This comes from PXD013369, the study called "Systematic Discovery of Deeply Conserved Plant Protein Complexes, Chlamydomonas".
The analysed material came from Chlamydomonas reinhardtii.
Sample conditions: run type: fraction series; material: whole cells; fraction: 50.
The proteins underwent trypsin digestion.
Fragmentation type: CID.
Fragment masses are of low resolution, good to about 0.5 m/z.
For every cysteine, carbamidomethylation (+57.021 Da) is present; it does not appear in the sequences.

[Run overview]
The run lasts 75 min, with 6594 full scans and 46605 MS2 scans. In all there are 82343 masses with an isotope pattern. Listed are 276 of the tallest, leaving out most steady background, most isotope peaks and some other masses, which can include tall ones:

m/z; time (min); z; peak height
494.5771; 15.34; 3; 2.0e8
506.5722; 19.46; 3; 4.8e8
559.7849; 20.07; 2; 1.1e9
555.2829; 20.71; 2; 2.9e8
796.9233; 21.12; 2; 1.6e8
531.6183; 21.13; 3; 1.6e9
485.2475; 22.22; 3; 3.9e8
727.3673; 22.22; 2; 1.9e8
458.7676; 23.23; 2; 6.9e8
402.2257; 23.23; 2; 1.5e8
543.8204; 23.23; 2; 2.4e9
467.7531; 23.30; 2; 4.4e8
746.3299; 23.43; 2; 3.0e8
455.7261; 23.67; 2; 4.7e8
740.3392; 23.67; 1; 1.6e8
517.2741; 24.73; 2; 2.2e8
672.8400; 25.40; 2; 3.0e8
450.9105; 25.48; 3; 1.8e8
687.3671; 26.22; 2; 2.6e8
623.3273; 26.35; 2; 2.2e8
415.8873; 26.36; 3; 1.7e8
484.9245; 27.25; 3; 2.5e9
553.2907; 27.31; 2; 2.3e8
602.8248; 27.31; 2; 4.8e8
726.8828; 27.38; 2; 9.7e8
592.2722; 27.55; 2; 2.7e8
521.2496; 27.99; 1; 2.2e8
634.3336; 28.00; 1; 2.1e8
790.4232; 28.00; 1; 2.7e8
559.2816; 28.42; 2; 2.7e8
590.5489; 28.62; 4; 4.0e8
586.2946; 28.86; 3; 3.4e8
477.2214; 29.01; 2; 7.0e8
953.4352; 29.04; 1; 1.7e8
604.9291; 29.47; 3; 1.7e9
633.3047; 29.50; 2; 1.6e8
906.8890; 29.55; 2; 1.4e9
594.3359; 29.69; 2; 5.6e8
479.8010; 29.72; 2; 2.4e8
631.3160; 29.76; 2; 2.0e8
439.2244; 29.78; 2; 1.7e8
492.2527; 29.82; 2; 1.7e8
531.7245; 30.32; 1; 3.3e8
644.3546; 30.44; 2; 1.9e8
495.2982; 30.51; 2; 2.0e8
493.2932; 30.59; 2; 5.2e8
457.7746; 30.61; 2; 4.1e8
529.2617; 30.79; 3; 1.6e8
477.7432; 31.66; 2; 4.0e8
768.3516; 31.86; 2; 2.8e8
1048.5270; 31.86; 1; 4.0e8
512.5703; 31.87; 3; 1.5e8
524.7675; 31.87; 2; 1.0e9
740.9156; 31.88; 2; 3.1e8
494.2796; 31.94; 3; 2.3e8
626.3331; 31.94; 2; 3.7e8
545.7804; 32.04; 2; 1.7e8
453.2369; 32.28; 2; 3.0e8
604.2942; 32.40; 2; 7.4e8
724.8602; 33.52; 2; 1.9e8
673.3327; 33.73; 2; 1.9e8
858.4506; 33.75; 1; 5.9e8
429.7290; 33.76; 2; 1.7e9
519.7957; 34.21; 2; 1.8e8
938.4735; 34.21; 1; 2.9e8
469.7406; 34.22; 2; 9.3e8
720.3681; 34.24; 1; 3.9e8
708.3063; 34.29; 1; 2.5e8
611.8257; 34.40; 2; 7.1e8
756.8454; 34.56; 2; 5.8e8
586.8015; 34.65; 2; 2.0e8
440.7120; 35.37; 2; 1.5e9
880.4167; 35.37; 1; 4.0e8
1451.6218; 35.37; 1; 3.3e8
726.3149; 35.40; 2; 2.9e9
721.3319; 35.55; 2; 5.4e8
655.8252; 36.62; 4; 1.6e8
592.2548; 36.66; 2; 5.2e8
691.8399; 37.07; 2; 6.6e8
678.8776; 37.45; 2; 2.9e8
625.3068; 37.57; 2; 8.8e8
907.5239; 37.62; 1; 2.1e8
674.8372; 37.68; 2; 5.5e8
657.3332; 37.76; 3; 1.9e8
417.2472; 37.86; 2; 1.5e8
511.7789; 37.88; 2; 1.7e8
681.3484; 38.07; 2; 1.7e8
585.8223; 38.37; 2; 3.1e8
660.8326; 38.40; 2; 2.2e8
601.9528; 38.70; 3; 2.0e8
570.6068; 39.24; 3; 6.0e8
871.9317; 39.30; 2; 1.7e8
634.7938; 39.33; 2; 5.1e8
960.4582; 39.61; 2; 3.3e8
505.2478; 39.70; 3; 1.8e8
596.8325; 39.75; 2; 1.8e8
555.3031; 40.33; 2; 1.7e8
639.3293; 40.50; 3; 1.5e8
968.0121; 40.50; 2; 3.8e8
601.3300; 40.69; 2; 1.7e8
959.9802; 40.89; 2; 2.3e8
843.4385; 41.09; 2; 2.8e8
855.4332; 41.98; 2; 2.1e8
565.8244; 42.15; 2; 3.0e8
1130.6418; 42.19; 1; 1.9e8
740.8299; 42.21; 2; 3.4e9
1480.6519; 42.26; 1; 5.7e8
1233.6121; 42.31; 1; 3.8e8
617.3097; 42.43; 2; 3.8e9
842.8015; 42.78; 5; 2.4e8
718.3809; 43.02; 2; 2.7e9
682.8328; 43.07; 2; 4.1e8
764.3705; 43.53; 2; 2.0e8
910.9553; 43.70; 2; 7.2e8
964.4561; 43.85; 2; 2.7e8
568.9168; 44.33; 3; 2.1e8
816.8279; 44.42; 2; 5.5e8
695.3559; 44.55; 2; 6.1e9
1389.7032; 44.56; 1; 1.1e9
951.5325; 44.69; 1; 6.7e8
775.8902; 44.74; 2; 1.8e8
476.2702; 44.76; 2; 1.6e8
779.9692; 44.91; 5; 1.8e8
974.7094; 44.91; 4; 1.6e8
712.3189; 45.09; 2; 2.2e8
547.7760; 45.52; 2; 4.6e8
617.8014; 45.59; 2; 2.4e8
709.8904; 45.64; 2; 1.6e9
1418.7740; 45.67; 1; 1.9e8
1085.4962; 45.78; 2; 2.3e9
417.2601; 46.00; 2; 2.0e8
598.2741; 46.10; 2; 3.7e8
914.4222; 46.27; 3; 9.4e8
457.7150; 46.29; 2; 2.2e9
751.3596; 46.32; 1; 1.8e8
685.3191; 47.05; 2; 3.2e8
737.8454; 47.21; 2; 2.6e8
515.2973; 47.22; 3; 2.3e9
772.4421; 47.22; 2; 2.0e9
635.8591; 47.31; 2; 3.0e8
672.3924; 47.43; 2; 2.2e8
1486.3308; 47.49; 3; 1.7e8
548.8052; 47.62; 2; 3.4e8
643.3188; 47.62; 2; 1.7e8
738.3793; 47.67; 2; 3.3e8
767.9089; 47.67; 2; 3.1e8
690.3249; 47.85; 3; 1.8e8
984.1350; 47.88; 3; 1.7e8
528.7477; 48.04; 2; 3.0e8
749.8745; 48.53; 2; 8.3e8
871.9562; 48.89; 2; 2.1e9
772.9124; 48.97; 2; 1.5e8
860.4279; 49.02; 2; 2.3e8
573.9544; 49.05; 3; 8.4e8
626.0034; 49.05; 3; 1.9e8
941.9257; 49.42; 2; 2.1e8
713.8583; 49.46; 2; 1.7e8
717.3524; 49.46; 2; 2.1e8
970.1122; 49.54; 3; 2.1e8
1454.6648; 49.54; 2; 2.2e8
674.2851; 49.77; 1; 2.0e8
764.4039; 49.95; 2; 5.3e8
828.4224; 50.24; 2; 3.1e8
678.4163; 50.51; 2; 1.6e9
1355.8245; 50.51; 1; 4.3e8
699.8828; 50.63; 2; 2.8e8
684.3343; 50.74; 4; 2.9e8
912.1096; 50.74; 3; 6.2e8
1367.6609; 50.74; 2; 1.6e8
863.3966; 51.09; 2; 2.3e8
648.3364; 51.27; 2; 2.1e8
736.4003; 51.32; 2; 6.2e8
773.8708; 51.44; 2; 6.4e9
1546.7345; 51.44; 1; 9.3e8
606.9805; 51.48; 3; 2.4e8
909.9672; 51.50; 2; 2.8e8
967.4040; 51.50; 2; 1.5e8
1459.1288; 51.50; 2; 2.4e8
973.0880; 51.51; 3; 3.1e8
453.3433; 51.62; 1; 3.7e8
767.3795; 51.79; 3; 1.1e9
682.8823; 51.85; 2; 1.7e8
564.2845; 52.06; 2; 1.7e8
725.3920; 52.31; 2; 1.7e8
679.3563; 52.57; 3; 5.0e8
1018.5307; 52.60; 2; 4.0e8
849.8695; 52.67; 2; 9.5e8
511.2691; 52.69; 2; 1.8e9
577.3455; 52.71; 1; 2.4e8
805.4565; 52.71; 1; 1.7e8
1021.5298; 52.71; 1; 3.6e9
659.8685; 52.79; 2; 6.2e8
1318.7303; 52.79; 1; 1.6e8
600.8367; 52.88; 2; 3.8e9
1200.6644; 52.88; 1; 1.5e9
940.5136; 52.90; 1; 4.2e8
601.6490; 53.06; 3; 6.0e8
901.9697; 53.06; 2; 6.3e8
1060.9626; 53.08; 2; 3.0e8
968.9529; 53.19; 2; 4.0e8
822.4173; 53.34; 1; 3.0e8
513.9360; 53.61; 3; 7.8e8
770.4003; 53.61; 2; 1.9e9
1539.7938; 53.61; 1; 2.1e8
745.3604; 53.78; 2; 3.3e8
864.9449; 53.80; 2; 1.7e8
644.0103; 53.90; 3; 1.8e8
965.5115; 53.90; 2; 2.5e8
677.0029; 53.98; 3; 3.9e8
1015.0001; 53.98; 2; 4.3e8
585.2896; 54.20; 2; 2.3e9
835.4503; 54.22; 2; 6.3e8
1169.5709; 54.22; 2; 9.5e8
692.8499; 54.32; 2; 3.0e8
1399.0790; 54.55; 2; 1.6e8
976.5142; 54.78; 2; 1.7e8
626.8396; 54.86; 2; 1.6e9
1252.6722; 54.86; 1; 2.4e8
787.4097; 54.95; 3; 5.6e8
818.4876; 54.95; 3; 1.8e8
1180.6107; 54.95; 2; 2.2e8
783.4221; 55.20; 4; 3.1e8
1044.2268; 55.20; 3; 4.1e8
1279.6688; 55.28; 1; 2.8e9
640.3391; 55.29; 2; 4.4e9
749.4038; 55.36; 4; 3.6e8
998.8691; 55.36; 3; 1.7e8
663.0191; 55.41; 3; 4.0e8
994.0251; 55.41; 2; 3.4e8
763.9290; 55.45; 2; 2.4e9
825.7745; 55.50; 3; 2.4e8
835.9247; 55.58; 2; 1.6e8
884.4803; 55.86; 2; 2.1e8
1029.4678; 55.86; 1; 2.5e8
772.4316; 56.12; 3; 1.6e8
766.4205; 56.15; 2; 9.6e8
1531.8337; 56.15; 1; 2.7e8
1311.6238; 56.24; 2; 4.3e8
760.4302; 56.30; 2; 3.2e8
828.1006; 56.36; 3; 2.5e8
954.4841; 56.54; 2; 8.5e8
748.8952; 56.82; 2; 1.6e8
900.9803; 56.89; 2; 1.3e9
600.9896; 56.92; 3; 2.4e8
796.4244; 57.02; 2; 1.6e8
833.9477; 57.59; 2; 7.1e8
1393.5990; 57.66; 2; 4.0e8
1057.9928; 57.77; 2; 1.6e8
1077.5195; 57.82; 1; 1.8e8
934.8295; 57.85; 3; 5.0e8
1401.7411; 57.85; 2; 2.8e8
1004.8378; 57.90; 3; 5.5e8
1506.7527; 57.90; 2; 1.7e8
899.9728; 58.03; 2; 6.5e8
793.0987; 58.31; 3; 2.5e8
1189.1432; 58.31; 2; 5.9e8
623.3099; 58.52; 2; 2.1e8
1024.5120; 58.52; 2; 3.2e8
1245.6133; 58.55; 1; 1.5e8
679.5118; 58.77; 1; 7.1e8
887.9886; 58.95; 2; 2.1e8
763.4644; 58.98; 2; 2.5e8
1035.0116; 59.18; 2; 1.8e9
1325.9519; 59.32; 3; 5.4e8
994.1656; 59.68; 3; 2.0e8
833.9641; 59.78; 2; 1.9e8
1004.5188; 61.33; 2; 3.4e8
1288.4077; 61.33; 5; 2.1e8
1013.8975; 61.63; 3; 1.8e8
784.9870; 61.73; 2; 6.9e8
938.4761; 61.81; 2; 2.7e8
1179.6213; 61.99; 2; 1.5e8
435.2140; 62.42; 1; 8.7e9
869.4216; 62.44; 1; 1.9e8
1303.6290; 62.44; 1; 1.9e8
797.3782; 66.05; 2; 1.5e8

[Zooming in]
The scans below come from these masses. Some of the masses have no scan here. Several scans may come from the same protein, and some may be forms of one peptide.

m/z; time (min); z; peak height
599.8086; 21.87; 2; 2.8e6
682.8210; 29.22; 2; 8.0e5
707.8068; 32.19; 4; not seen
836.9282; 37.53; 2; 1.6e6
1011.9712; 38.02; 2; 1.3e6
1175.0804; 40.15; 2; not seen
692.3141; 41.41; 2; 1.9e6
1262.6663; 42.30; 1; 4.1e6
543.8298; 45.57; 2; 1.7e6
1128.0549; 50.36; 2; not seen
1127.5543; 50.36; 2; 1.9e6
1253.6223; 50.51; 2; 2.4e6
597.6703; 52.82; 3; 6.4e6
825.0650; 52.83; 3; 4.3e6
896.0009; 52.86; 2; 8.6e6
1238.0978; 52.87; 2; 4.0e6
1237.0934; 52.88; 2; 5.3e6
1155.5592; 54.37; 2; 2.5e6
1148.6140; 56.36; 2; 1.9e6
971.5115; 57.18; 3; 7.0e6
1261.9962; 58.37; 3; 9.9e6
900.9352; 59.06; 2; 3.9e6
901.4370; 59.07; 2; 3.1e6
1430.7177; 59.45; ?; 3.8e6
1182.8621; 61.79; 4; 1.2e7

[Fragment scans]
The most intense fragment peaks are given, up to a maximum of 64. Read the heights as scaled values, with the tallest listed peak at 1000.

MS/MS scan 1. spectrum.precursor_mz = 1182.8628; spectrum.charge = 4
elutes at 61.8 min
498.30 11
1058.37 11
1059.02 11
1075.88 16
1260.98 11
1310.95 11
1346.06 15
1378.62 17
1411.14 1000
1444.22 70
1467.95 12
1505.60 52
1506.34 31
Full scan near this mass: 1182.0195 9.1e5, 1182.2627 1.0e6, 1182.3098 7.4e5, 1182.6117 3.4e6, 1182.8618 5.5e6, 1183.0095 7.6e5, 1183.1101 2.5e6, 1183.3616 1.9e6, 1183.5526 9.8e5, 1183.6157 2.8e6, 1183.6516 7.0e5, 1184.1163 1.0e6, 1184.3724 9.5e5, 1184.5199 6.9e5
Peaks accounted for: no assignments
Interpretation: no confident match

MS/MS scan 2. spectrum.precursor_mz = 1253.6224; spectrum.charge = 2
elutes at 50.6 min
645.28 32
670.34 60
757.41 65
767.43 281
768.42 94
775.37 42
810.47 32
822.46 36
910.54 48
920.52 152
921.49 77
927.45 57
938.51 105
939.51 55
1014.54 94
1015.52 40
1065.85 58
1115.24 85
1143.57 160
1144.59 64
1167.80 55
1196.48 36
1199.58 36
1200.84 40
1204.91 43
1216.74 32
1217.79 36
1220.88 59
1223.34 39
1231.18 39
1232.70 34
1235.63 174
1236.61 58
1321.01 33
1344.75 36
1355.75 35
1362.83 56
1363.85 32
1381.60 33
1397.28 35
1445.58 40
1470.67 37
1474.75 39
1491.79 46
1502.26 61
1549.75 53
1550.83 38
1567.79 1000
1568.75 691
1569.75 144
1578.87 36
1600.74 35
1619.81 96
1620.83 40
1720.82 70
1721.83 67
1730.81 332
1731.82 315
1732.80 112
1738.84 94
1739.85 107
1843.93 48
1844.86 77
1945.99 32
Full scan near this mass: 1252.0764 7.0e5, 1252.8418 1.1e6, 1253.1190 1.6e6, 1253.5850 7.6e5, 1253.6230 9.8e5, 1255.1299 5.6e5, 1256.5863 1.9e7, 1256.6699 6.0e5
Peaks accounted for:
- 670.34: y7
- 767.43: y8
- 927.45: y9
- 1014.54: y10
- 1143.57: y11
- 1355.75: y13
- 1470.67: y14
- 1567.79: y15
- 1730.81: y16
- 1843.93: y17
- 1115.24: y21++
- 938.51: b8
- 1362.83: b12
- 1491.79: b13
- 1578.87: b14
- 1738.84: b15
- 1549.75: y15-H2O
- 645.28: b6-NH3
- 757.41: b7-H2O
- 920.52: b8-H2O
- 1232.70: b11-NH3
- 1344.75: b12-H2O
- 1474.75: b13-NH3
- 1720.82: b15-H2O
- 910.54: a8
- 768.42: y8 isotope
- 939.51: b8 isotope
- 1015.52: y10 isotope
- 1144.59: y11 isotope
- 1363.85: b12 isotope
- 1568.75: y15 isotope
- 1731.82: y16 isotope
- 1739.85: b15 isotope
Interpretation: YLVQGTLYPDVIESCPPPGSGQK at M+1
Chance of being right: 0.99
Alternative assignments: none found
Protein: GMP synthase [glutamine-hydrolyzing] (CHLRE_02g092900v5, Q84UB2)

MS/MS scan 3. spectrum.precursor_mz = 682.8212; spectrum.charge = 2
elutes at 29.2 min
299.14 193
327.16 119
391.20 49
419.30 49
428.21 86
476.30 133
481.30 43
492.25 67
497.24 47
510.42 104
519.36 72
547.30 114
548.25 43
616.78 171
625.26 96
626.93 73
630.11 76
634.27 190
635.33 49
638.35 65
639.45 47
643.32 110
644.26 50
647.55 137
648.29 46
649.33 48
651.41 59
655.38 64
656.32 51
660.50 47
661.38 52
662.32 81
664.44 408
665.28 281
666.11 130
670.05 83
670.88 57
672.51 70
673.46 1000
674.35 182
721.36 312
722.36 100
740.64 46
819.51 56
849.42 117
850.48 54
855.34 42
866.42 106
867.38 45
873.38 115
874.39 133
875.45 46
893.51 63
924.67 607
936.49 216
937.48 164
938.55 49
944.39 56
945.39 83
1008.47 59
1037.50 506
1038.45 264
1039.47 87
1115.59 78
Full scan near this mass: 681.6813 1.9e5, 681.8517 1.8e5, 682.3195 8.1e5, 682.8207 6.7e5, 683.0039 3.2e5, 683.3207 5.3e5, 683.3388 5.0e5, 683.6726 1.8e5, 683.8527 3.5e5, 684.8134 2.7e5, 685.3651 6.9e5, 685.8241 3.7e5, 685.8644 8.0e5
Peaks accounted for:
- 419.30: y3
- 476.30: y4
- 547.30: y5
- 634.27: y6
- 721.36: y7
- 849.42: y8
- 936.49: y9
- 1037.50: y10
- 519.36: y10++
- 327.16: b2
- 428.21: b3
- 643.32: b5
- 945.39: b9
- 510.42: y10-H2O++
- 497.24: b4-H2O
- 625.26: b5-H2O
- 299.14: a2
- 673.46: parent-H2O++
- 548.25: y5 isotope
- 635.33: y6 isotope
- 644.26: b5 isotope
- 722.36: y7 isotope
- 850.48: y8 isotope
- 937.48: y9 isotope
- 1038.45: y10 isotope
Interpretation: YYTSQSSAGMLR at M+1
Chance of being right: 0.99
Alternative assignments: none found
Protein: Right handed beta helix domain-containing protein (CHLRE_09g401050v5, A0A2K3DCU8)

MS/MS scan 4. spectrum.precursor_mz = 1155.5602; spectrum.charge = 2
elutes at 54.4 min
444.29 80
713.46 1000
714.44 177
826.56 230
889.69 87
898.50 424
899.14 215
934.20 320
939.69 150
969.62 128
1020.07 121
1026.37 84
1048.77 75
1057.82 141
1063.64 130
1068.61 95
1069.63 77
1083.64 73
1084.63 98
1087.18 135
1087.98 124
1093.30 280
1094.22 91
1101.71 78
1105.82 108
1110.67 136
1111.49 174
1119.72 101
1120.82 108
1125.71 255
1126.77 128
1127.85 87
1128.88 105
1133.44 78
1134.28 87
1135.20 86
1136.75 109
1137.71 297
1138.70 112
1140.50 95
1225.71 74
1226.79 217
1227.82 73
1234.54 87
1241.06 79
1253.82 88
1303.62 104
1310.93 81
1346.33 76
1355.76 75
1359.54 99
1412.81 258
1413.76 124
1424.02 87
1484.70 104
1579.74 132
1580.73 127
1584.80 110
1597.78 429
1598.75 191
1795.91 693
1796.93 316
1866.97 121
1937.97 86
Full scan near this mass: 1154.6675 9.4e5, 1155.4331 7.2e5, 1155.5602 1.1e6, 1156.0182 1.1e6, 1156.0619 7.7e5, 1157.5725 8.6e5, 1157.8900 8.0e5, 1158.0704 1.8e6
Peaks accounted for:
- 713.46: y6
- 826.56: y7
- 939.69: y8
- 1068.61: y9
- 1125.71: y10
- 1226.79: y11
- 1355.76: y12
- 1412.81: y13
- 1584.80: y15
- 1795.91: y17
- 1866.97: y18
- 934.20: y18++
- 1937.97: y19
- 969.62: y19++
- 444.29: b3
- 898.50: b8
- 1084.63: b10
- 1484.70: b14
- 1597.78: b15
- 889.69: y17-H2O++
- 1225.71: b12-NH3
- 1579.74: b15-H2O
- 714.44: y6 isotope
- 1069.63: y9 isotope
- 1126.77: y10 isotope
- 1227.82: y11 isotope
- 1413.76: y13 isotope
- 1598.75: b15 isotope
- 1796.93: y17 isotope
Interpretation: WWAAPNGDGETGELLPLQEAR
Chance of being right: 0.99
Alternative assignments: none found
Protein: Right handed beta helix domain-containing protein (CHLRE_09g401050v5, A0A2K3DCU8)

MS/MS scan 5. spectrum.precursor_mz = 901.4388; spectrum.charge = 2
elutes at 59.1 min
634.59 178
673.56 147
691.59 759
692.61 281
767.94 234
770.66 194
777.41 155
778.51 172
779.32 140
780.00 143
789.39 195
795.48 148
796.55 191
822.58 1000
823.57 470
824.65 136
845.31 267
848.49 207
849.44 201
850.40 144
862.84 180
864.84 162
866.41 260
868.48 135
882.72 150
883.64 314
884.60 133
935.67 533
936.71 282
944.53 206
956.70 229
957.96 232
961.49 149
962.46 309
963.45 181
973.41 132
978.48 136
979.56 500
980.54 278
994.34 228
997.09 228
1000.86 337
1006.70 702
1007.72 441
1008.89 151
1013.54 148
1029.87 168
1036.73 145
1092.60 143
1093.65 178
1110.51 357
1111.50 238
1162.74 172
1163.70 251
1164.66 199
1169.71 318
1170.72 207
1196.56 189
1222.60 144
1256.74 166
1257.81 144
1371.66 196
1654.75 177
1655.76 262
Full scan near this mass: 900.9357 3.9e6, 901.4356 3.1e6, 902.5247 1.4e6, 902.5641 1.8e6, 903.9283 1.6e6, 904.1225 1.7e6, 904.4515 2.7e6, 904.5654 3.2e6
Peaks accounted for:
- 634.59: y6
- 691.59: y7
- 822.58: y8
- 935.67: y9
- 1006.70: y10
- 1169.71: y11
- 1256.74: y12
- 795.48: b6
- 866.41: b7
- 979.56: b8
- 1110.51: b9
- 1371.66: b12
- 1654.75: b15
- 673.56: y7-H2O
- 777.41: b6-H2O
- 848.49: b7-H2O
- 961.49: b8-H2O
- 962.46: b8-NH3
- 1092.60: b9-H2O
- 692.61: y7 isotope
- 823.57: y8 isotope
- 936.71: y9 isotope
- 963.45: b8-NH3 isotope
- 980.54: b8 isotope
- 1007.72: y10 isotope
- 1111.50: b9 isotope
- 1170.72: y11 isotope
- 1257.81: y12 isotope
Interpretation: DEWNSYAIMGGFALVK at M+1
Chance of being right: 0.99
Alternative assignments: none found
Protein: ATP synthase epsilon chain, chloroplastic (atpE, P07891)

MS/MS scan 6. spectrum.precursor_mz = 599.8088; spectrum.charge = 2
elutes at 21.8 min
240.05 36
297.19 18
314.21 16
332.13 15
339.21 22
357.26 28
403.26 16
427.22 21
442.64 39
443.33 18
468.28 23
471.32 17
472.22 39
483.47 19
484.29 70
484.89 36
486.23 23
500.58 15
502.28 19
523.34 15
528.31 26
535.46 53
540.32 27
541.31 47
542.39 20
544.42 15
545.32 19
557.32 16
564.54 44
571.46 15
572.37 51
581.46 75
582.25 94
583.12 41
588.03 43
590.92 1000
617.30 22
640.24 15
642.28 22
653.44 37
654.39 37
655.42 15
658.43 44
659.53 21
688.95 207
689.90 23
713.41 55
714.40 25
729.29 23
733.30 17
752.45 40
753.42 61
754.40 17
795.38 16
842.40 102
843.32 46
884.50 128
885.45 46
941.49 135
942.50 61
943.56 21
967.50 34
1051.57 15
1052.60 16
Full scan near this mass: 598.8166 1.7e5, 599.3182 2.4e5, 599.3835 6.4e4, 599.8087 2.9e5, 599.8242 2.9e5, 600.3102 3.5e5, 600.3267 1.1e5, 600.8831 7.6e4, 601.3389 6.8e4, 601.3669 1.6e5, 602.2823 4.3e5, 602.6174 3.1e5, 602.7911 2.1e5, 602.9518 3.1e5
Peaks accounted for:
- 528.31: y4
- 642.28: y5
- 713.41: y6
- 842.40: y7
- 941.49: y8
- 535.46: y9++
- 357.26: b3
- 486.23: b4
- 240.05: b2-H2O
- 339.21: b3-H2O
- 468.28: b4-H2O
- 540.32: b5-NH3
- 653.44: b6-H2O
- 590.92: parent-H2O++
- 714.40: y6 isotope
- 843.32: y7 isotope
- 942.50: y8 isotope
Interpretation: EKVEANFAYK
Chance of being right: 0.99
Alternative assignments: none found
Protein: ATP synthase epsilon chain, chloroplastic (atpE, P07891)

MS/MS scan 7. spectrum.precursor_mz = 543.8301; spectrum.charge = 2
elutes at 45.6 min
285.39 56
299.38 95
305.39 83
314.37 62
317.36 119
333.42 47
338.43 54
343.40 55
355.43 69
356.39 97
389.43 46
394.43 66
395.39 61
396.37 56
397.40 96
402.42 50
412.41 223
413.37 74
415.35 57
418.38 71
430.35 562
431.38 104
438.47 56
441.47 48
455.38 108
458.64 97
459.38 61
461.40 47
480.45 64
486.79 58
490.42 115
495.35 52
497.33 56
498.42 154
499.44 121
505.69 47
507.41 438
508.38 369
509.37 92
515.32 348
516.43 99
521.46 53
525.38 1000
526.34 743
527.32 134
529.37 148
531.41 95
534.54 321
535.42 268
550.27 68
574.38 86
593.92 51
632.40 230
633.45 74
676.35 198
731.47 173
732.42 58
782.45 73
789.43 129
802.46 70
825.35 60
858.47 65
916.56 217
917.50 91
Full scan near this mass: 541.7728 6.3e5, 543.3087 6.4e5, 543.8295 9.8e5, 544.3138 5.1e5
Peaks accounted for:
- 418.38: y4
- 531.41: y5
- 632.40: y6
- 731.47: y7
- 802.46: y8
- 916.56: y9
- 455.38: b5
- 782.45: b8
- 534.54: parent-H2O++
- 633.45: y6 isotope
- 732.42: y7 isotope
- 917.50: y9 isotope
Interpretation: AVNAVTLLTGK
Chance of being right: 0.99
Alternative assignments: none found
Protein: Right handed beta helix domain-containing protein (CHLRE_09g401050v5, A0A2K3DCU8)

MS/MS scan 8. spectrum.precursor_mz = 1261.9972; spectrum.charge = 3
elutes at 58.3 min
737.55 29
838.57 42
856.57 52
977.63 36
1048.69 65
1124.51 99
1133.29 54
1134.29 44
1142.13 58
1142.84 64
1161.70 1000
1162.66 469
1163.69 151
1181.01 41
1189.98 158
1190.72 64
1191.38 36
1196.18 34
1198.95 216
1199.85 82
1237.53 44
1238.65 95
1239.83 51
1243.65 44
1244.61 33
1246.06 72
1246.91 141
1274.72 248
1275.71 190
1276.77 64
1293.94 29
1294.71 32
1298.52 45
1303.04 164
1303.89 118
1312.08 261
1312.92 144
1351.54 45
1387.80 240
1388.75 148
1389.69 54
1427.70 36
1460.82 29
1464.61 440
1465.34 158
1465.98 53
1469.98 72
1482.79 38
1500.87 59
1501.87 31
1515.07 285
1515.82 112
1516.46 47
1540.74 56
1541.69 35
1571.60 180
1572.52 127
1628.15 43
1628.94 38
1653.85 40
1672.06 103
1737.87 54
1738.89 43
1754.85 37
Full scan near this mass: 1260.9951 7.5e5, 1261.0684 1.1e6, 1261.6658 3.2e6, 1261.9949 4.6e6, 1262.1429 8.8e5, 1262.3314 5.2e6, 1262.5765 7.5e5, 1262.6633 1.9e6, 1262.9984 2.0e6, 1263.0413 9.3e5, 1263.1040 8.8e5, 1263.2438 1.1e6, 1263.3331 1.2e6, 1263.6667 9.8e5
Peaks accounted for:
- 1161.70: y11
- 1274.72: y12
- 1387.80: y13
- 1500.87: y14
- 1464.61: y26++
- 1515.07: y27++
- 1571.60: y28++
- 1672.06: y30++
- 856.57: b8
- 1238.65: b11
- 1198.95: b21++
- 1312.08: b23++
- 737.55: b7-H2O
- 838.57: b8-H2O
- 1246.91: b22-H2O++
- 1162.66: y11 isotope
- 1239.83: b11 isotope
- 1275.71: y12 isotope
- 1388.75: y13 isotope
- 1501.87: y14 isotope
Interpretation: SLQISILTPERPFWN(deam)GQADEIILPTETGEMGVLK
Chance of being right: 0.65
Alternative assignments: SLQISILTPERPFWNGQADEIILPTETGEMGVLK at M+1, 0.20; anything else, 0.15
The extra dalton could be deamidation or an isotope peak.
Protein: ATP synthase epsilon chain, chloroplastic (atpE, P07891)

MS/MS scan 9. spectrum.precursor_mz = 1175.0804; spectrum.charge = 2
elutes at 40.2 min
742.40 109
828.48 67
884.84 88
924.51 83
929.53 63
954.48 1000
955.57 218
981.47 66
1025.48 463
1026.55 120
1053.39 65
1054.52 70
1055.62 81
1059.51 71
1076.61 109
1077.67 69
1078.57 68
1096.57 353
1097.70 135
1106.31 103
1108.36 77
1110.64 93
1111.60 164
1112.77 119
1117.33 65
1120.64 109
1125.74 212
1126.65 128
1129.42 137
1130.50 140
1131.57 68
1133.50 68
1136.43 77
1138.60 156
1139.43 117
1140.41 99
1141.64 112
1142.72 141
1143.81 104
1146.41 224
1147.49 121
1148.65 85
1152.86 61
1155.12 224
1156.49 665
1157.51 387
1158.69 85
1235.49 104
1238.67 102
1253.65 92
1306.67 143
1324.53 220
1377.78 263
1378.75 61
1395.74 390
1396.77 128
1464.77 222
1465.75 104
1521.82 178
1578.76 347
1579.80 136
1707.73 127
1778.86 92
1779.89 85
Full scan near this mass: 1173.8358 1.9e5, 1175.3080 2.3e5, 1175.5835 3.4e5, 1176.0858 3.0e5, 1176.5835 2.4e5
Peaks accounted for:
- 742.40: y7
- 954.48: y9
- 1025.48: y10
- 1096.57: y11
- 1238.67: y13
- 1464.77: y15
- 1521.82: y16
- 1578.76: y17
- 1707.73: y18
- 1778.86: y19
- 1054.52: y22++
- 1125.74: y24++
- 828.48: b9
- 1111.60: b12
- 1253.65: b14
- 1324.53: b15
- 1395.74: b16
- 1235.49: b14-H2O
- 1306.67: b15-H2O
- 1377.78: b16-H2O
- 955.57: y9 isotope
- 1026.55: y10 isotope
- 1097.70: y11 isotope
- 1112.77: b12 isotope
- 1378.75: b16-H2O isotope
- 1396.77: b16 isotope
- 1465.75: y15 isotope
- 1579.80: y17 isotope
- 1779.89: y19 isotope
Interpretation: VAAETVAEGGPEAAAAPDGELQAPK
Chance of being right: 0.99
Alternative assignments: none found
Protein: Uncharacterized protein (CHLRE_12g515700v5, A0A2K3D3S9)

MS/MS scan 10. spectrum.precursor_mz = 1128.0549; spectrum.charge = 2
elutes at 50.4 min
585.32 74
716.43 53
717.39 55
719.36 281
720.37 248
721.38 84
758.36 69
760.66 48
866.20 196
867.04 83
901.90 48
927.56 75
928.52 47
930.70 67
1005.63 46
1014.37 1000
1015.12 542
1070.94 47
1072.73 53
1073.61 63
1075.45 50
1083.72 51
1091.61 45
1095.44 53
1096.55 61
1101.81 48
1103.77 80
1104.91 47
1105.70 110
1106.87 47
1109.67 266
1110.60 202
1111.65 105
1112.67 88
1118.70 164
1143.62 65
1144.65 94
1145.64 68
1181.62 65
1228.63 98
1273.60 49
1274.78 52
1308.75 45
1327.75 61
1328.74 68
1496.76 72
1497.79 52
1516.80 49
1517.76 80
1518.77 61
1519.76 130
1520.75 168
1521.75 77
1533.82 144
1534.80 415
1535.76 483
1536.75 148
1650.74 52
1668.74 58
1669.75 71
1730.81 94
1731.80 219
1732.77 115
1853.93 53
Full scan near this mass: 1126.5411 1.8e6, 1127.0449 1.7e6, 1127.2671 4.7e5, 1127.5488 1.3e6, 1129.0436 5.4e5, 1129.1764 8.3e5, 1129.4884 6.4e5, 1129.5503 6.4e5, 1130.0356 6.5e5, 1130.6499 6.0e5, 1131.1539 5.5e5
Peaks accounted for:
- 716.43: y7
- 1308.75: y13
- 1519.76: y16
- 1731.80: y18
- 866.20: y18++
- 901.90: y19++
- 930.70: y20++
- 1014.37: y22++
- 1070.94: y23++
- 585.32: y5-NH3
- 717.39: b8-H2O
- 1520.75: b17-H2O
- 1118.70: parent-H2O++
- 1732.77: y18 isotope
Interpretation: LLPAGAPN(deam)PGGGAEGYDGGLAGWR at M+1
Chance of being right: 0.60
Alternative assignments: LLPAGAPNPGGGAEGYDGGLAGWR at M+2, 0.10; anything else, 0.30
The extra dalton could be deamidation or an isotope peak.
Protein: Right handed beta helix domain-containing protein (CHLRE_09g401050v5, A0A2K3DCU8), if the peptide is right

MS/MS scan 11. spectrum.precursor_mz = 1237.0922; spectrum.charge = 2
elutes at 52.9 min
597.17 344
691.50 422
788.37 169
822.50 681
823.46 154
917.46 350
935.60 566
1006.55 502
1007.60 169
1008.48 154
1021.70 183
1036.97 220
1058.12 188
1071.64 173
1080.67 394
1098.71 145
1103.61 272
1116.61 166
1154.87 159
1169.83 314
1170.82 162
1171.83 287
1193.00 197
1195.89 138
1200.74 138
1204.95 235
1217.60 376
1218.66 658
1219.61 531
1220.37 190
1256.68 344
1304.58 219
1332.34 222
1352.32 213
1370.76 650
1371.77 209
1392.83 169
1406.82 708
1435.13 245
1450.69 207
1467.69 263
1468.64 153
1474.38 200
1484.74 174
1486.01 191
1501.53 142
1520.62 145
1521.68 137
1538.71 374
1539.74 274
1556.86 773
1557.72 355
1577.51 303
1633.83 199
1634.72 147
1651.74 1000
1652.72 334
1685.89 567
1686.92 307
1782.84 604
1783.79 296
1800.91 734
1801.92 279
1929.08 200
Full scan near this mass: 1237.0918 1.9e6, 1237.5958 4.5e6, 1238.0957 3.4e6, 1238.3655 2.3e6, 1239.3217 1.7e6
Peaks accounted for:
- 691.50: y7
- 822.50: y8
- 935.60: y9
- 1006.55: y10
- 1169.83: y11
- 1256.68: y12
- 1370.76: y13
- 1556.86: y14
- 1685.89: y15
- 1800.91: y16
- 1929.08: y17
- 1036.97: y19++
- 1080.67: y20++
- 788.37: b9
- 917.46: b10
- 1103.61: b11
- 1217.60: b12
- 1304.58: b13
- 1467.69: b14
- 1538.71: b15
- 1651.74: b16
- 1782.84: b17
- 1058.12: b21++
- 1071.64: y20-H2O++
- 1450.69: b14-NH3
- 1520.62: b15-H2O
- 1633.83: b16-H2O
- 823.46: y8 isotope
- 1007.60: y10 isotope
- 1170.82: y11 isotope
- 1371.77: y13 isotope
- 1468.64: b14 isotope
- 1539.74: b15 isotope
- 1557.72: y14 isotope
- 1652.72: b16 isotope
- 1686.92: y15 isotope
- 1783.79: b17 isotope
- 1801.92: y16 isotope
Interpretation: GGQASGSKDEWNSYAIMGGFALVK
Chance of being right: 0.99
Alternative assignments: none found
Protein: ATP synthase epsilon chain, chloroplastic (atpE, P07891)

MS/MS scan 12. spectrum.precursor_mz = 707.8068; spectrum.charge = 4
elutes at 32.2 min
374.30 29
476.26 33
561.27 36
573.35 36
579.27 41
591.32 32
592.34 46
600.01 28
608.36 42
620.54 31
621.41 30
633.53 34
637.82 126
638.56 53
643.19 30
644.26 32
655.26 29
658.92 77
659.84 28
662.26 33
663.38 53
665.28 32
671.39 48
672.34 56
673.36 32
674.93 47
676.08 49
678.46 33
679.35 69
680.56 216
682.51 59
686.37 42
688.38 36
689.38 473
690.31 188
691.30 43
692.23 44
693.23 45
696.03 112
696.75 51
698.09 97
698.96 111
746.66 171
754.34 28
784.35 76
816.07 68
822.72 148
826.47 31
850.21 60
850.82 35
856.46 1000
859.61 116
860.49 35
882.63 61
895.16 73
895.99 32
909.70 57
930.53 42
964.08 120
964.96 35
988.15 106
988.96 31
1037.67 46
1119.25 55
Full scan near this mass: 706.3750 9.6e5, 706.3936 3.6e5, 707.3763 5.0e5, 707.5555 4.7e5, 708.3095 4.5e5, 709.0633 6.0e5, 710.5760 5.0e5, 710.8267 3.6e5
Peaks accounted for:
- 859.61: y15++
- 930.53: y17++
- 988.15: y18++
- 746.66: y20+++
- 822.72: y22+++
- 591.32: b5
- 754.34: b6
- 856.46: y23+++ or b16++
Interpretation: TCTDIYVDAASGSDKQDHSYESSYK at M+1
Chance of being right: 0.98
Alternative assignments: none found
Protein: Right handed beta helix domain-containing protein (CHLRE_09g401050v5, A0A2K3DCU8)

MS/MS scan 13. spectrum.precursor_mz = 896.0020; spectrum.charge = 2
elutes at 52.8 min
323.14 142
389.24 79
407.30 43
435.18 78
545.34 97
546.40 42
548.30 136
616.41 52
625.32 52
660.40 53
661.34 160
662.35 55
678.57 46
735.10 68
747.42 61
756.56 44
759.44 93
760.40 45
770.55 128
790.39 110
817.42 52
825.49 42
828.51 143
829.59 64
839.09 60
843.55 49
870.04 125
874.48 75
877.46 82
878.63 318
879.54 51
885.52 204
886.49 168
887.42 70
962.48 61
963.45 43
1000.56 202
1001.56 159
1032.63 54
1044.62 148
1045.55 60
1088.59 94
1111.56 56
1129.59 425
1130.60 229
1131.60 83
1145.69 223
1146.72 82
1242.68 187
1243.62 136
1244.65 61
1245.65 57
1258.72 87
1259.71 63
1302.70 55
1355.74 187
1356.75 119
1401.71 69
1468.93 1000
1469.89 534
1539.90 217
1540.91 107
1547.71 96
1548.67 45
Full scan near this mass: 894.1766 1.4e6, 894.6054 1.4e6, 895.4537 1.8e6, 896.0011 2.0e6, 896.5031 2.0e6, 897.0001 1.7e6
Peaks accounted for:
- 660.40: y6
- 759.44: y7
- 874.48: y8
- 1044.62: y10
- 1145.69: y11
- 1258.72: y12
- 1468.93: y14
- 735.10: y14++
- 1539.90: y15
- 770.55: y15++
- 839.09: y16++
- 323.14: b3
- 747.42: b7
- 1032.63: b10
- 1259.71: b13
- 1242.68: b13-NH3
- 760.40: y7 isotope
- 1045.55: y10 isotope
- 1146.72: y11 isotope
- 1243.62: b13-NH3 isotope
- 1469.89: y14 isotope
- 1540.91: y15 isotope
Interpretation: NHAPIITGLDVGAMLIR
Chance of being right: 0.99
Alternative assignments: none found
Protein: ATP synthase epsilon chain, chloroplastic (atpE, P07891) (or a close relative)

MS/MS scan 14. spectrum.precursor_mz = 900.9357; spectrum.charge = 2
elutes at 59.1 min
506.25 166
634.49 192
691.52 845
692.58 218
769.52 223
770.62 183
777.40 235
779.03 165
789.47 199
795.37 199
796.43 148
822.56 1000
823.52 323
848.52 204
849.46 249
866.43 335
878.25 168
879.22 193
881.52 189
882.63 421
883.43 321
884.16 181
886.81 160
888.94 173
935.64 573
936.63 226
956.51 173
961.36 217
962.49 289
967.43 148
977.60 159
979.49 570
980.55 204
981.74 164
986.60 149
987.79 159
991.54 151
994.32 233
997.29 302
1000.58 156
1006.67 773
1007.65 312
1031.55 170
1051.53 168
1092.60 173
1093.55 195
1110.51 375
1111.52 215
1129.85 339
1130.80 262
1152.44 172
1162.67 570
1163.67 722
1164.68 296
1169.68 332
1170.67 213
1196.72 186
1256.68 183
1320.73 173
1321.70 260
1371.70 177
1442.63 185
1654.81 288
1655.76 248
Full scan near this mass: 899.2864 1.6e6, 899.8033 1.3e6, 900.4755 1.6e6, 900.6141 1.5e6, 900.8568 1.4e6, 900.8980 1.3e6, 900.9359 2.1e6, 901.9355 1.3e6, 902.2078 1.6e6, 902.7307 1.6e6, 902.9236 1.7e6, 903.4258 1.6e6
Relative to scan 11, the neutral mass is about 672.31 Da lighter. Recurring here: that scan's y7, y8, y9, y10, y11 and y12. Moved by the same mass: scan 11's b14 to 795.37 (b6 here), b15 to 866.43 (b7 here), b16 to 979.49 (b8 here), b17 to 1110.51 (b9 here).
Peaks accounted for:
- 634.49: y6
- 691.52: y7
- 822.56: y8
- 935.64: y9
- 1006.67: y10
- 1169.68: y11
- 1256.68: y12
- 779.03: y14++
- 795.37: b6
- 866.43: b7
- 979.49: b8
- 1110.51: b9
- 1371.70: b12
- 1442.63: b13
- 1654.81: b15
- 777.40: b6-H2O
- 849.46: b7-NH3
- 962.49: b8-NH3
- 1092.60: b9-H2O
- 1093.55: b9-NH3
- 692.58: y7 isotope
- 823.52: y8 isotope
- 936.63: y9 isotope
- 980.55: b8 isotope
- 1007.65: y10 isotope
- 1111.52: b9 isotope
- 1170.67: y11 isotope
- 1655.76: b15 isotope
Interpretation: DEWNSYAIMGGFALVK
Chance of being right: 0.99
Alternative assignments: none found
Protein: ATP synthase epsilon chain, chloroplastic (atpE, P07891)

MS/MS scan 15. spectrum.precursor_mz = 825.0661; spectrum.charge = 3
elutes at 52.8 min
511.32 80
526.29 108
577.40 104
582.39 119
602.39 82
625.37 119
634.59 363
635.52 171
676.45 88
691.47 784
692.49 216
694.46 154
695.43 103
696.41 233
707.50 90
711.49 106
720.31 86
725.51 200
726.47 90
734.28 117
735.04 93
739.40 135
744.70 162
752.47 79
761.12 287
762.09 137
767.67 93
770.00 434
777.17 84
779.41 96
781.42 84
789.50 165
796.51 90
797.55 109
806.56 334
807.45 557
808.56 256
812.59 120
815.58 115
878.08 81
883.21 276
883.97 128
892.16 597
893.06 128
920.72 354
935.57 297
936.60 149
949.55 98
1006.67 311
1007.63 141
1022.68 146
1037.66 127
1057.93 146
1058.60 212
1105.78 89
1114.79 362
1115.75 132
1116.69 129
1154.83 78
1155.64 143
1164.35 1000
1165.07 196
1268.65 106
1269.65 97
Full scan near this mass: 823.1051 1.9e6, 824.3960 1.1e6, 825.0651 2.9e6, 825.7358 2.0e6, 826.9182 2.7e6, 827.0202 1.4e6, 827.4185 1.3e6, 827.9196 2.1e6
The same neutral mass as scan 11, in a different charge state and at about the same time. Shared peaks include that scan's b21++, y7, y9 and y10.
Peaks accounted for:
- 577.40: y5
- 634.59: y6
- 691.47: y7
- 935.57: y9
- 1006.67: y10
- 806.56: y23+++
- 734.28: b14++
- 770.00: b15++
- 892.16: b17++
- 920.72: b18++
- 1022.68: b20++
- 1057.93: b21++
- 1114.79: b22++
- 1164.35: b23++
- 635.52: y6 isotope
- 692.49: y7 isotope
- 936.60: y9 isotope
- 1007.63: y10 isotope
Interpretation: GGQASGSKDEWNSYAIMGGFALVK
Chance of being right: 0.90
Alternative assignments: none found
Protein: ATP synthase epsilon chain, chloroplastic (atpE, P07891)

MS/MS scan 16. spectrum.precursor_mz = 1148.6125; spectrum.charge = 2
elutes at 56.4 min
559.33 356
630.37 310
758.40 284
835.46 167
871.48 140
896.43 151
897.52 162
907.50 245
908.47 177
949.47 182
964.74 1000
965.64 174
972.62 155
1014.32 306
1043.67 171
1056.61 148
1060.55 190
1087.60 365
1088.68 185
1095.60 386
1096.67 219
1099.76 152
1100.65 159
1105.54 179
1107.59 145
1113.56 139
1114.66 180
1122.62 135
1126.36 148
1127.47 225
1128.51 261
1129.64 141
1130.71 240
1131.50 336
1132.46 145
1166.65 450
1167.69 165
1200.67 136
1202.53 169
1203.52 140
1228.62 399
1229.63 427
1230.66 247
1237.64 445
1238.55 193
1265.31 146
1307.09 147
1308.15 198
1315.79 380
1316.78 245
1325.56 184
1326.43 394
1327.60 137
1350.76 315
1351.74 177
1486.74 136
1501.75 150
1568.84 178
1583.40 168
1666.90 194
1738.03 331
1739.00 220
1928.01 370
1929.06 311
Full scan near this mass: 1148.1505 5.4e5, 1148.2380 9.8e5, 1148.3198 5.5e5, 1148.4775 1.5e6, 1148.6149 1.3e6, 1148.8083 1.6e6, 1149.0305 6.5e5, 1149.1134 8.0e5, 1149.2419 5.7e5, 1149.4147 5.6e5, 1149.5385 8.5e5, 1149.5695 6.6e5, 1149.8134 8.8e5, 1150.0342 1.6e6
Peaks accounted for:
- 559.33: y4
- 630.37: y5
- 758.40: y6
- 871.48: y7
- 972.62: y8
- 1087.60: y9
- 1200.67: y10
- 1315.79: y11
- 1501.75: y13
- 1928.01: y17
- 964.74: y17++
- 1014.32: y18++
- 1096.67: b11
- 1666.90: b16
- 1738.03: b17
- 1088.68: y9 isotope
- 1316.78: y11 isotope
- 1739.00: b17 isotope
- 1929.06: y17 isotope
Interpretation: AVVVPLTDSVDLDTLQAPTWR
Chance of being right: 0.99
Alternative assignments: none found
Protein: Lon N-terminal domain-containing protein (CHLRE_16g669450v5, A0A2K3CUB8)

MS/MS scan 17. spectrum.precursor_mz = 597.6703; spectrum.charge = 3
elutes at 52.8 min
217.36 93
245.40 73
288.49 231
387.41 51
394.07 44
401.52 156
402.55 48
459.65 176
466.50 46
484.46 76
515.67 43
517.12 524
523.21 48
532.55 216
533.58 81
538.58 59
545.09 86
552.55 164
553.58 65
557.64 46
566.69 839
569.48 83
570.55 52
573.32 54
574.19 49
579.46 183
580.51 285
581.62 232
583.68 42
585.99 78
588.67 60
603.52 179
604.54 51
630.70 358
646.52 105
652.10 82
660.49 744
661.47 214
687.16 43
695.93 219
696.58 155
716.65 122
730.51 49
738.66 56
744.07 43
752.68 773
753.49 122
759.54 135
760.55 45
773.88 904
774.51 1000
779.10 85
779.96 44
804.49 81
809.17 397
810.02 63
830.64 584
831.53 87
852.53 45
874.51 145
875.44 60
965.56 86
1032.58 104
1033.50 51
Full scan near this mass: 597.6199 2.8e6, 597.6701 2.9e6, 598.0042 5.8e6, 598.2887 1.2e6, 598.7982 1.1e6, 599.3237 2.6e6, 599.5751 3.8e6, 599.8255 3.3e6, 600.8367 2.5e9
The same neutral mass as scan 13, at another charge and at about the same time. Shared peaks include scan 13's b10, y6, y7 and y8.
Peaks accounted for:
- 288.49: y2
- 401.52: y3
- 532.55: y4
- 603.52: y5
- 660.49: y6
- 759.54: y7
- 874.51: y8
- 523.21: y10++
- 646.52: b6
- 804.49: b8
- 459.65: b9++
- 1032.58: b10
- 517.12: b10++
- 566.69: b11++
- 630.70: b13++
- 695.93: b14++
- 752.68: b15++
- 809.17: b16++
- 730.51: b7-NH3
- 402.55: y3 isotope
- 533.58: y4 isotope
- 604.54: y5 isotope
- 661.47: y6 isotope
- 760.55: y7 isotope
- 875.44: y8 isotope
- 1033.50: b10 isotope
Interpretation: NHAPIITGLDVGAMLIR
Chance of being right: 0.99
Alternative assignments: none found
Protein: ATP synthase epsilon chain, chloroplastic (atpE, P07891) (or a close relative)

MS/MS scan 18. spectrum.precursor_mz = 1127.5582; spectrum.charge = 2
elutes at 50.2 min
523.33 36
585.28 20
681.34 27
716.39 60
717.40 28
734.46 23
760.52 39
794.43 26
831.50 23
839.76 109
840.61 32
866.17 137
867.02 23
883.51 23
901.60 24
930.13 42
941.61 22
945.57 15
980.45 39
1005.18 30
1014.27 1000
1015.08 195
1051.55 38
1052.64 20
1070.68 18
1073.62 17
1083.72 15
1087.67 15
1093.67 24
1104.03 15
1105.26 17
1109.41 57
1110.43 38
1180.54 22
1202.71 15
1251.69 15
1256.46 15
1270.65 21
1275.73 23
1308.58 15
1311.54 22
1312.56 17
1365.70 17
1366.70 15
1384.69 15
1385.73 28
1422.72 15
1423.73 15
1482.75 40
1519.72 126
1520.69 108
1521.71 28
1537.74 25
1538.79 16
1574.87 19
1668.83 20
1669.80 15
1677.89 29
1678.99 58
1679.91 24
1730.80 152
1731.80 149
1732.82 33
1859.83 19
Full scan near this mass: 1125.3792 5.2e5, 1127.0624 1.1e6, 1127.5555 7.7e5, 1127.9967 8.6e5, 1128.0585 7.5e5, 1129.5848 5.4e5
Peaks accounted for:
- 1051.55: y10
- 1180.54: y11
- 1519.72: y16
- 760.52: y16++
- 1730.80: y18
- 866.17: y18++
- 901.60: y19++
- 930.13: y20++
- 1014.27: y22++
- 523.33: b6
- 734.46: b8
- 945.57: b11
- 1073.62: b13
- 1537.74: b17
- 1052.64: y10 isotope
- 1538.79: b17 isotope
- 1731.80: y18 isotope
Interpretation: LLPAGAPNPGGGAEGYDGGLAGWR at M+1
Chance of being right: 0.99
Alternative assignments: none found
Protein: Right handed beta helix domain-containing protein (CHLRE_09g401050v5, A0A2K3DCU8)

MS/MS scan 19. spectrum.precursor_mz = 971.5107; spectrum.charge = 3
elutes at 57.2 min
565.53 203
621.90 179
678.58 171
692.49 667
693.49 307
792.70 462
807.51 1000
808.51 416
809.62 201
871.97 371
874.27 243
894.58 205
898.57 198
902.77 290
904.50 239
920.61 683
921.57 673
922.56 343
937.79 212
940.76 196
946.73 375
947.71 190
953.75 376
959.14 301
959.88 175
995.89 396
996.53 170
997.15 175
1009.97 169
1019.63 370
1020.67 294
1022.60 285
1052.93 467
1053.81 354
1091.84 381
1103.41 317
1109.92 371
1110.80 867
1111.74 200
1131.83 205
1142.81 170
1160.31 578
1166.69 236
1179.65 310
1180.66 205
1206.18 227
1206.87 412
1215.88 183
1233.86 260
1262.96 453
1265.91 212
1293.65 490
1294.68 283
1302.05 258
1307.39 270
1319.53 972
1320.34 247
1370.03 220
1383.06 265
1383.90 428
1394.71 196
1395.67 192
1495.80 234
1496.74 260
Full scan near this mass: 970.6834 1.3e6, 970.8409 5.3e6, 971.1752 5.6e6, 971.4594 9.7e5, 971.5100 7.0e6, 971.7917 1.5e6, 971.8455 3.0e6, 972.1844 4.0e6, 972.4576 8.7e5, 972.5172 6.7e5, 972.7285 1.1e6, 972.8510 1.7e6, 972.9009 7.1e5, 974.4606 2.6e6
Peaks accounted for:
- 894.58: y7
- 1022.60: y8
- 1166.69: y10
- 1307.39: y23++
- 871.97: y23+++
- 565.53: b11++
- 621.90: b12++
- 678.58: b13++
- 792.70: b15++
- 874.27: b16++
- 902.77: b17++
- 1009.97: b19++
- 1091.84: b20++
- 1206.18: b22++
- 1262.96: b23++
- 1319.53: b24++
- 1370.03: b25++
Interpretation: (ac)-SVASAHQHAVVLILDYGSQYTQLITR
Chance of being right: 0.99
Alternative assignments: none found
Protein: GMP synthase [glutamine-hydrolyzing] (CHLRE_02g092900v5, Q84UB2)

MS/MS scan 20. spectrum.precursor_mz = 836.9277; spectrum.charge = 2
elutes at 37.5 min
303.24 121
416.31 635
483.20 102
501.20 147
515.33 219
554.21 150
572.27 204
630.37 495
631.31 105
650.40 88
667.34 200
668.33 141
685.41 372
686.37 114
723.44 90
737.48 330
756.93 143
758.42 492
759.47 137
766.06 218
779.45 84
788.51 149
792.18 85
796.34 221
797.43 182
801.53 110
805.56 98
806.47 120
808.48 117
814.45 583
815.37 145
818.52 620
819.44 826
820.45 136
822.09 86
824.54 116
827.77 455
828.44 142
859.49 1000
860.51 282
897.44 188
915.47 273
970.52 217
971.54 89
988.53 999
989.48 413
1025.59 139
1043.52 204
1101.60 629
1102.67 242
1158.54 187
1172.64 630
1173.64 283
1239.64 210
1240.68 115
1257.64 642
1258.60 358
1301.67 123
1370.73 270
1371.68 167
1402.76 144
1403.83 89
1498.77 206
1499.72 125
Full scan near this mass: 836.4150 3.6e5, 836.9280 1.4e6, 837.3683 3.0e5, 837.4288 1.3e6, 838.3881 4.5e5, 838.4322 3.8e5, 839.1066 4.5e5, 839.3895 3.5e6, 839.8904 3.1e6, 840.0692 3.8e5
Peaks accounted for:
- 303.24: y2
- 416.31: y3
- 515.33: y4
- 630.37: y5
- 758.42: y6
- 859.49: y7
- 988.53: y8
- 1101.60: y9
- 1172.64: y10
- 1301.67: y11
- 1402.76: y12
- 766.06: y13++
- 801.53: y14++
- 501.20: b5
- 572.27: b6
- 685.41: b7
- 814.45: b8
- 915.47: b9
- 1043.52: b10
- 1158.54: b11
- 1257.64: b12
- 1370.73: b13
- 1498.77: b14
- 970.52: y8-H2O
- 483.20: b5-H2O
- 554.21: b6-H2O
- 667.34: b7-H2O
- 796.34: b8-H2O
- 897.44: b9-H2O
- 1025.59: b10-H2O
- 1239.64: b12-H2O
- 827.77: parent-H2O++
- 631.31: y5 isotope
- 686.37: b7 isotope
- 759.47: y6 isotope
- 815.37: b8 isotope
- 860.51: y7 isotope
- 989.48: y8 isotope
- 1102.67: y9 isotope
- 1173.64: y10 isotope
- 1240.68: b12-H2O isotope
- 1258.60: b12 isotope
- 1371.68: b13 isotope
- 1403.83: y12 isotope
- 1499.72: b14 isotope
Interpretation: AAQTEALETQDVLQR
Chance of being right: 0.99
Alternative assignments: none found
Protein: Lon N-terminal domain-containing protein (CHLRE_16g669450v5, A0A2K3CUB8)

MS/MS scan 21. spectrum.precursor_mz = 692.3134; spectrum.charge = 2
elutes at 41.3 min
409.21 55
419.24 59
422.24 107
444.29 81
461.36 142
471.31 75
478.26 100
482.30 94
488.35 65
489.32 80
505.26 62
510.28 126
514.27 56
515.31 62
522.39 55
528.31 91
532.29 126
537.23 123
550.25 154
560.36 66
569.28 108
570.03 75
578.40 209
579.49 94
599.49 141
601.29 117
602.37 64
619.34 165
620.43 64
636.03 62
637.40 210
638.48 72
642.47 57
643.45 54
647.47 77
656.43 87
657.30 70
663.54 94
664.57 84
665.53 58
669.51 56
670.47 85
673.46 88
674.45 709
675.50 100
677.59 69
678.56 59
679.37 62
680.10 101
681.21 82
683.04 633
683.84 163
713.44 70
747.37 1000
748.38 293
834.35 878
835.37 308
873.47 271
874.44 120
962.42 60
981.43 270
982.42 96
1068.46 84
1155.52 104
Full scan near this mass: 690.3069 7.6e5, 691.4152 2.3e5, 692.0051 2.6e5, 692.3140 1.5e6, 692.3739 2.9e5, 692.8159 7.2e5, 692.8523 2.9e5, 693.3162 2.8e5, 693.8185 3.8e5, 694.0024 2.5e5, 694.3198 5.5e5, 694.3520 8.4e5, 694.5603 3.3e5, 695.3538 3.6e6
Peaks accounted for:
- 422.24: y3
- 537.23: y4
- 747.37: y6
- 834.35: y7
- 981.43: y8
- 1068.46: y9
- 1155.52: y10
- 578.40: y10++
- 636.03: y11++
- 550.25: b5
- 637.40: b6
- 962.42: b9
- 532.29: b5-H2O
- 619.34: b6-H2O
- 522.39: a5
- 683.04: parent-H2O++
- 620.43: b6-H2O isotope
- 638.48: b6 isotope
- 748.38: y6 isotope
- 835.37: y7 isotope
- 982.42: y8 isotope
Interpretation: LDSSFSPLDCSR
Chance of being right: 0.99
Alternative assignments: none found
Protein: Right handed beta helix domain-containing protein (CHLRE_09g401050v5, A0A2K3DCU8)

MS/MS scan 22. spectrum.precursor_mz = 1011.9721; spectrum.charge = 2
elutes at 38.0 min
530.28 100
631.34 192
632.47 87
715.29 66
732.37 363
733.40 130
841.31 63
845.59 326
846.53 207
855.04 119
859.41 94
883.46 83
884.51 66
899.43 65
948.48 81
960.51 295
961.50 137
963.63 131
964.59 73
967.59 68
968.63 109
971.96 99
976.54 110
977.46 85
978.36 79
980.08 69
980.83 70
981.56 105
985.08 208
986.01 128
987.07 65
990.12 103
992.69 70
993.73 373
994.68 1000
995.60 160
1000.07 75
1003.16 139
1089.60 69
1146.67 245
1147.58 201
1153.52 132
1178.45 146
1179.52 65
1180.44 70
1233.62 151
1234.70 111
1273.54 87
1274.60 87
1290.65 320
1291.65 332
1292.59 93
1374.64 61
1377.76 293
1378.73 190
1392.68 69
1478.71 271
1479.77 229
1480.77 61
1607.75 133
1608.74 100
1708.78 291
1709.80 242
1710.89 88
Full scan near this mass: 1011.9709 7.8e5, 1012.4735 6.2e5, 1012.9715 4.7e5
Peaks accounted for:
- 530.28: y4
- 631.34: y5
- 732.37: y6
- 845.59: y7
- 960.51: y8
- 1089.60: y9
- 1146.67: y10
- 1233.62: y11
- 1290.65: y12
- 1377.76: y13
- 1478.71: y14
- 1607.75: y15
- 1708.78: y16
- 855.04: y16++
- 1178.45: b11
- 1291.65: b12
- 1392.68: b13
- 715.29: b6-H2O
- 859.41: b8-H2O
- 1273.54: b12-H2O
- 1274.60: b12-NH3
- 1374.64: b13-H2O
- 1003.16: parent-H2O++
- 632.47: y5 isotope
- 846.53: y7 isotope
- 961.50: y8 isotope
- 1147.58: y10 isotope
- 1179.52: b11 isotope
- 1234.70: y11 isotope
- 1292.59: b12 isotope
- 1378.73: y13 isotope
- 1479.77: y14 isotope
- 1608.74: y15 isotope
- 1709.80: y16 isotope
Interpretation: WQTETSGSGEDLTTNQLR
Chance of being right: 0.99
Alternative assignments: none found
Protein: Uncharacterized protein (CHLRE_12g515700v5, A0A2K3D3S9)

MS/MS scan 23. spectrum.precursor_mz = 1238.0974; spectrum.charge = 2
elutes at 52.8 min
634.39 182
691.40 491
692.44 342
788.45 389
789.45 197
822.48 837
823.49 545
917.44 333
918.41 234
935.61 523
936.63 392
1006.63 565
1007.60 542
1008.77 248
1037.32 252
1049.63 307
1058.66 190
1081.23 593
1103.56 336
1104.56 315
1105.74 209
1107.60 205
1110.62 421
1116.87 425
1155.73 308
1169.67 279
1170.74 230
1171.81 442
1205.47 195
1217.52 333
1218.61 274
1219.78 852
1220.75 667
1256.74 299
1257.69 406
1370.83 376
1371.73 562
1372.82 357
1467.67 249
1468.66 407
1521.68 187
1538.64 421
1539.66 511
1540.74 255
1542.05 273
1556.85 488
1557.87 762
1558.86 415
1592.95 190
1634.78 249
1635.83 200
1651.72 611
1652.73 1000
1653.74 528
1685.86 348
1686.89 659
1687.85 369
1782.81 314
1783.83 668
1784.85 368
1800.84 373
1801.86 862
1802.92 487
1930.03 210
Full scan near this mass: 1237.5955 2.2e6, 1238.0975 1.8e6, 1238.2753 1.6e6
Peaks accounted for:
- 634.39: y6
- 691.40: y7
- 822.48: y8
- 935.61: y9
- 1006.63: y10
- 1169.67: y11
- 1256.74: y12
- 1370.83: y13
- 1556.85: y14
- 1685.86: y15
- 1800.84: y16
- 1037.32: y19++
- 788.45: b9
- 917.44: b10
- 1103.56: b11
- 1217.52: b12
- 1467.67: b14
- 1538.64: b15
- 1651.72: b16
- 1782.81: b17
- 1521.68: b15-NH3
- 1634.78: b16-NH3
- 789.45: b9 isotope
- 823.49: y8 isotope
- 918.41: b10 isotope
- 936.63: y9 isotope
- 1170.74: y11 isotope
- 1218.61: b12 isotope
- 1635.83: b16-NH3 isotope
Interpretation: GGQASGSKDEWNSYAIMGGFALVK at M+2
Chance of being right: 0.60
Alternative assignments: GGQASGSKDEWN(deam)SYAIMGGFALVK at M+1, 0.35
The extra dalton could be deamidation or an isotope peak.
Protein: ATP synthase epsilon chain, chloroplastic (atpE, P07891)

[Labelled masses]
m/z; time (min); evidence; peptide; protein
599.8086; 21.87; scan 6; EKVEANFAYK; atpE
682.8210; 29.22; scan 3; YYTSQSSAGMLR at M+1; Right handed beta helix domain-containing protein (A0A2K3DCU8)
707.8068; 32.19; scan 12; TCTDIYVDAASGSDKQDHSYESSYK at M+1; Right handed beta helix domain-containing protein (A0A2K3DCU8)
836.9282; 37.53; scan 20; AAQTEALETQDVLQR; Lon N-terminal domain-containing protein (A0A2K3CUB8)
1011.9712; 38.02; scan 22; WQTETSGSGEDLTTNQLR; Uncharacterized protein (A0A2K3D3S9)
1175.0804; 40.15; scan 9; VAAETVAEGGPEAAAAPDGELQAPK; Uncharacterized protein (A0A2K3D3S9)
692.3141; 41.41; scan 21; LDSSFSPLDCSR; Right handed beta helix domain-containing protein (A0A2K3DCU8)
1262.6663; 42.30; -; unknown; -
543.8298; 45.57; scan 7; AVNAVTLLTGK; Right handed beta helix domain-containing protein (A0A2K3DCU8)
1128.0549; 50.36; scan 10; LLPAGAPN(deam)PGGGAEGYDGGLAGWR at M+1 (uncertain); Right handed beta helix domain-containing protein (A0A2K3DCU8), if the peptide is right
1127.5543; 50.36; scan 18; LLPAGAPNPGGGAEGYDGGLAGWR at M+1; Right handed beta helix domain-containing protein (A0A2K3DCU8)
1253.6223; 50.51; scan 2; YLVQGTLYPDVIESCPPPGSGQK at M+1; GMP synthase [glutamine-hydrolyzing] (Q84UB2)
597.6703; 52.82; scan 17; NHAPIITGLDVGAMLIR; atpE (or a close relative)
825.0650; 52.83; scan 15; GGQASGSKDEWNSYAIMGGFALVK; atpE
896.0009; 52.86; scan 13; NHAPIITGLDVGAMLIR; atpE (or a close relative)
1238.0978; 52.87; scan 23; GGQASGSKDEWNSYAIMGGFALVK at M+2 (uncertain); atpE
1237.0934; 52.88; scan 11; GGQASGSKDEWNSYAIMGGFALVK; atpE
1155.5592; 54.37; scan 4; WWAAPNGDGETGELLPLQEAR; Right handed beta helix domain-containing protein (A0A2K3DCU8)
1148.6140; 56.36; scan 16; AVVVPLTDSVDLDTLQAPTWR; Lon N-terminal domain-containing protein (A0A2K3CUB8)
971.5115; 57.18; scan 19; (ac)-SVASAHQHAVVLILDYGSQYTQLITR; GMP synthase [glutamine-hydrolyzing] (Q84UB2)
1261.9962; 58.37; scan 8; SLQISILTPERPFWN(deam)GQADEIILPTETGEMGVLK (uncertain); atpE
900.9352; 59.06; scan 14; DEWNSYAIMGGFALVK; atpE
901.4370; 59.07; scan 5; DEWNSYAIMGGFALVK at M+1; atpE
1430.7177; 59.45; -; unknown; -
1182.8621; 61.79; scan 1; unknown; -

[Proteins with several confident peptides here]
- Scans 2 and 19: 2 peptides of GMP synthase [glutamine-hydrolyzing] (CHLRE_02g092900v5, Q84UB2). These scans cover residues 2-27 and 337-359 of its 535 residues.
- Scans 3, 4, 7, 12, 18 and 21: 6 peptides of Right handed beta helix domain-containing protein (CHLRE_09g401050v5, A0A2K3DCU8). These scans cover residues 25-35, 69-89, 241-252, 705-716, 810-834 and 1644-1667 of its 1849 residues. Scan 10 may belong here too.
- Scans 5, 6, 8, 11, 13, 14, 15, 17 and 23: 5 peptides of ATP synthase epsilon chain, chloroplastic (atpE, P07891). These scans cover residues 2-76 and 117-126 of its 141 residues. 1 of the peptides could also come from a close relative.
- Scans 9 and 22: 2 peptides of Uncharacterized protein (CHLRE_12g515700v5, A0A2K3D3S9). These scans cover residues 165-189 and 525-542 of its 585 residues.
- Scans 16 and 20: 2 peptides of Lon N-terminal domain-containing protein (CHLRE_16g669450v5, A0A2K3CUB8). These scans cover residues 74-94 and 335-349 of its 380 residues.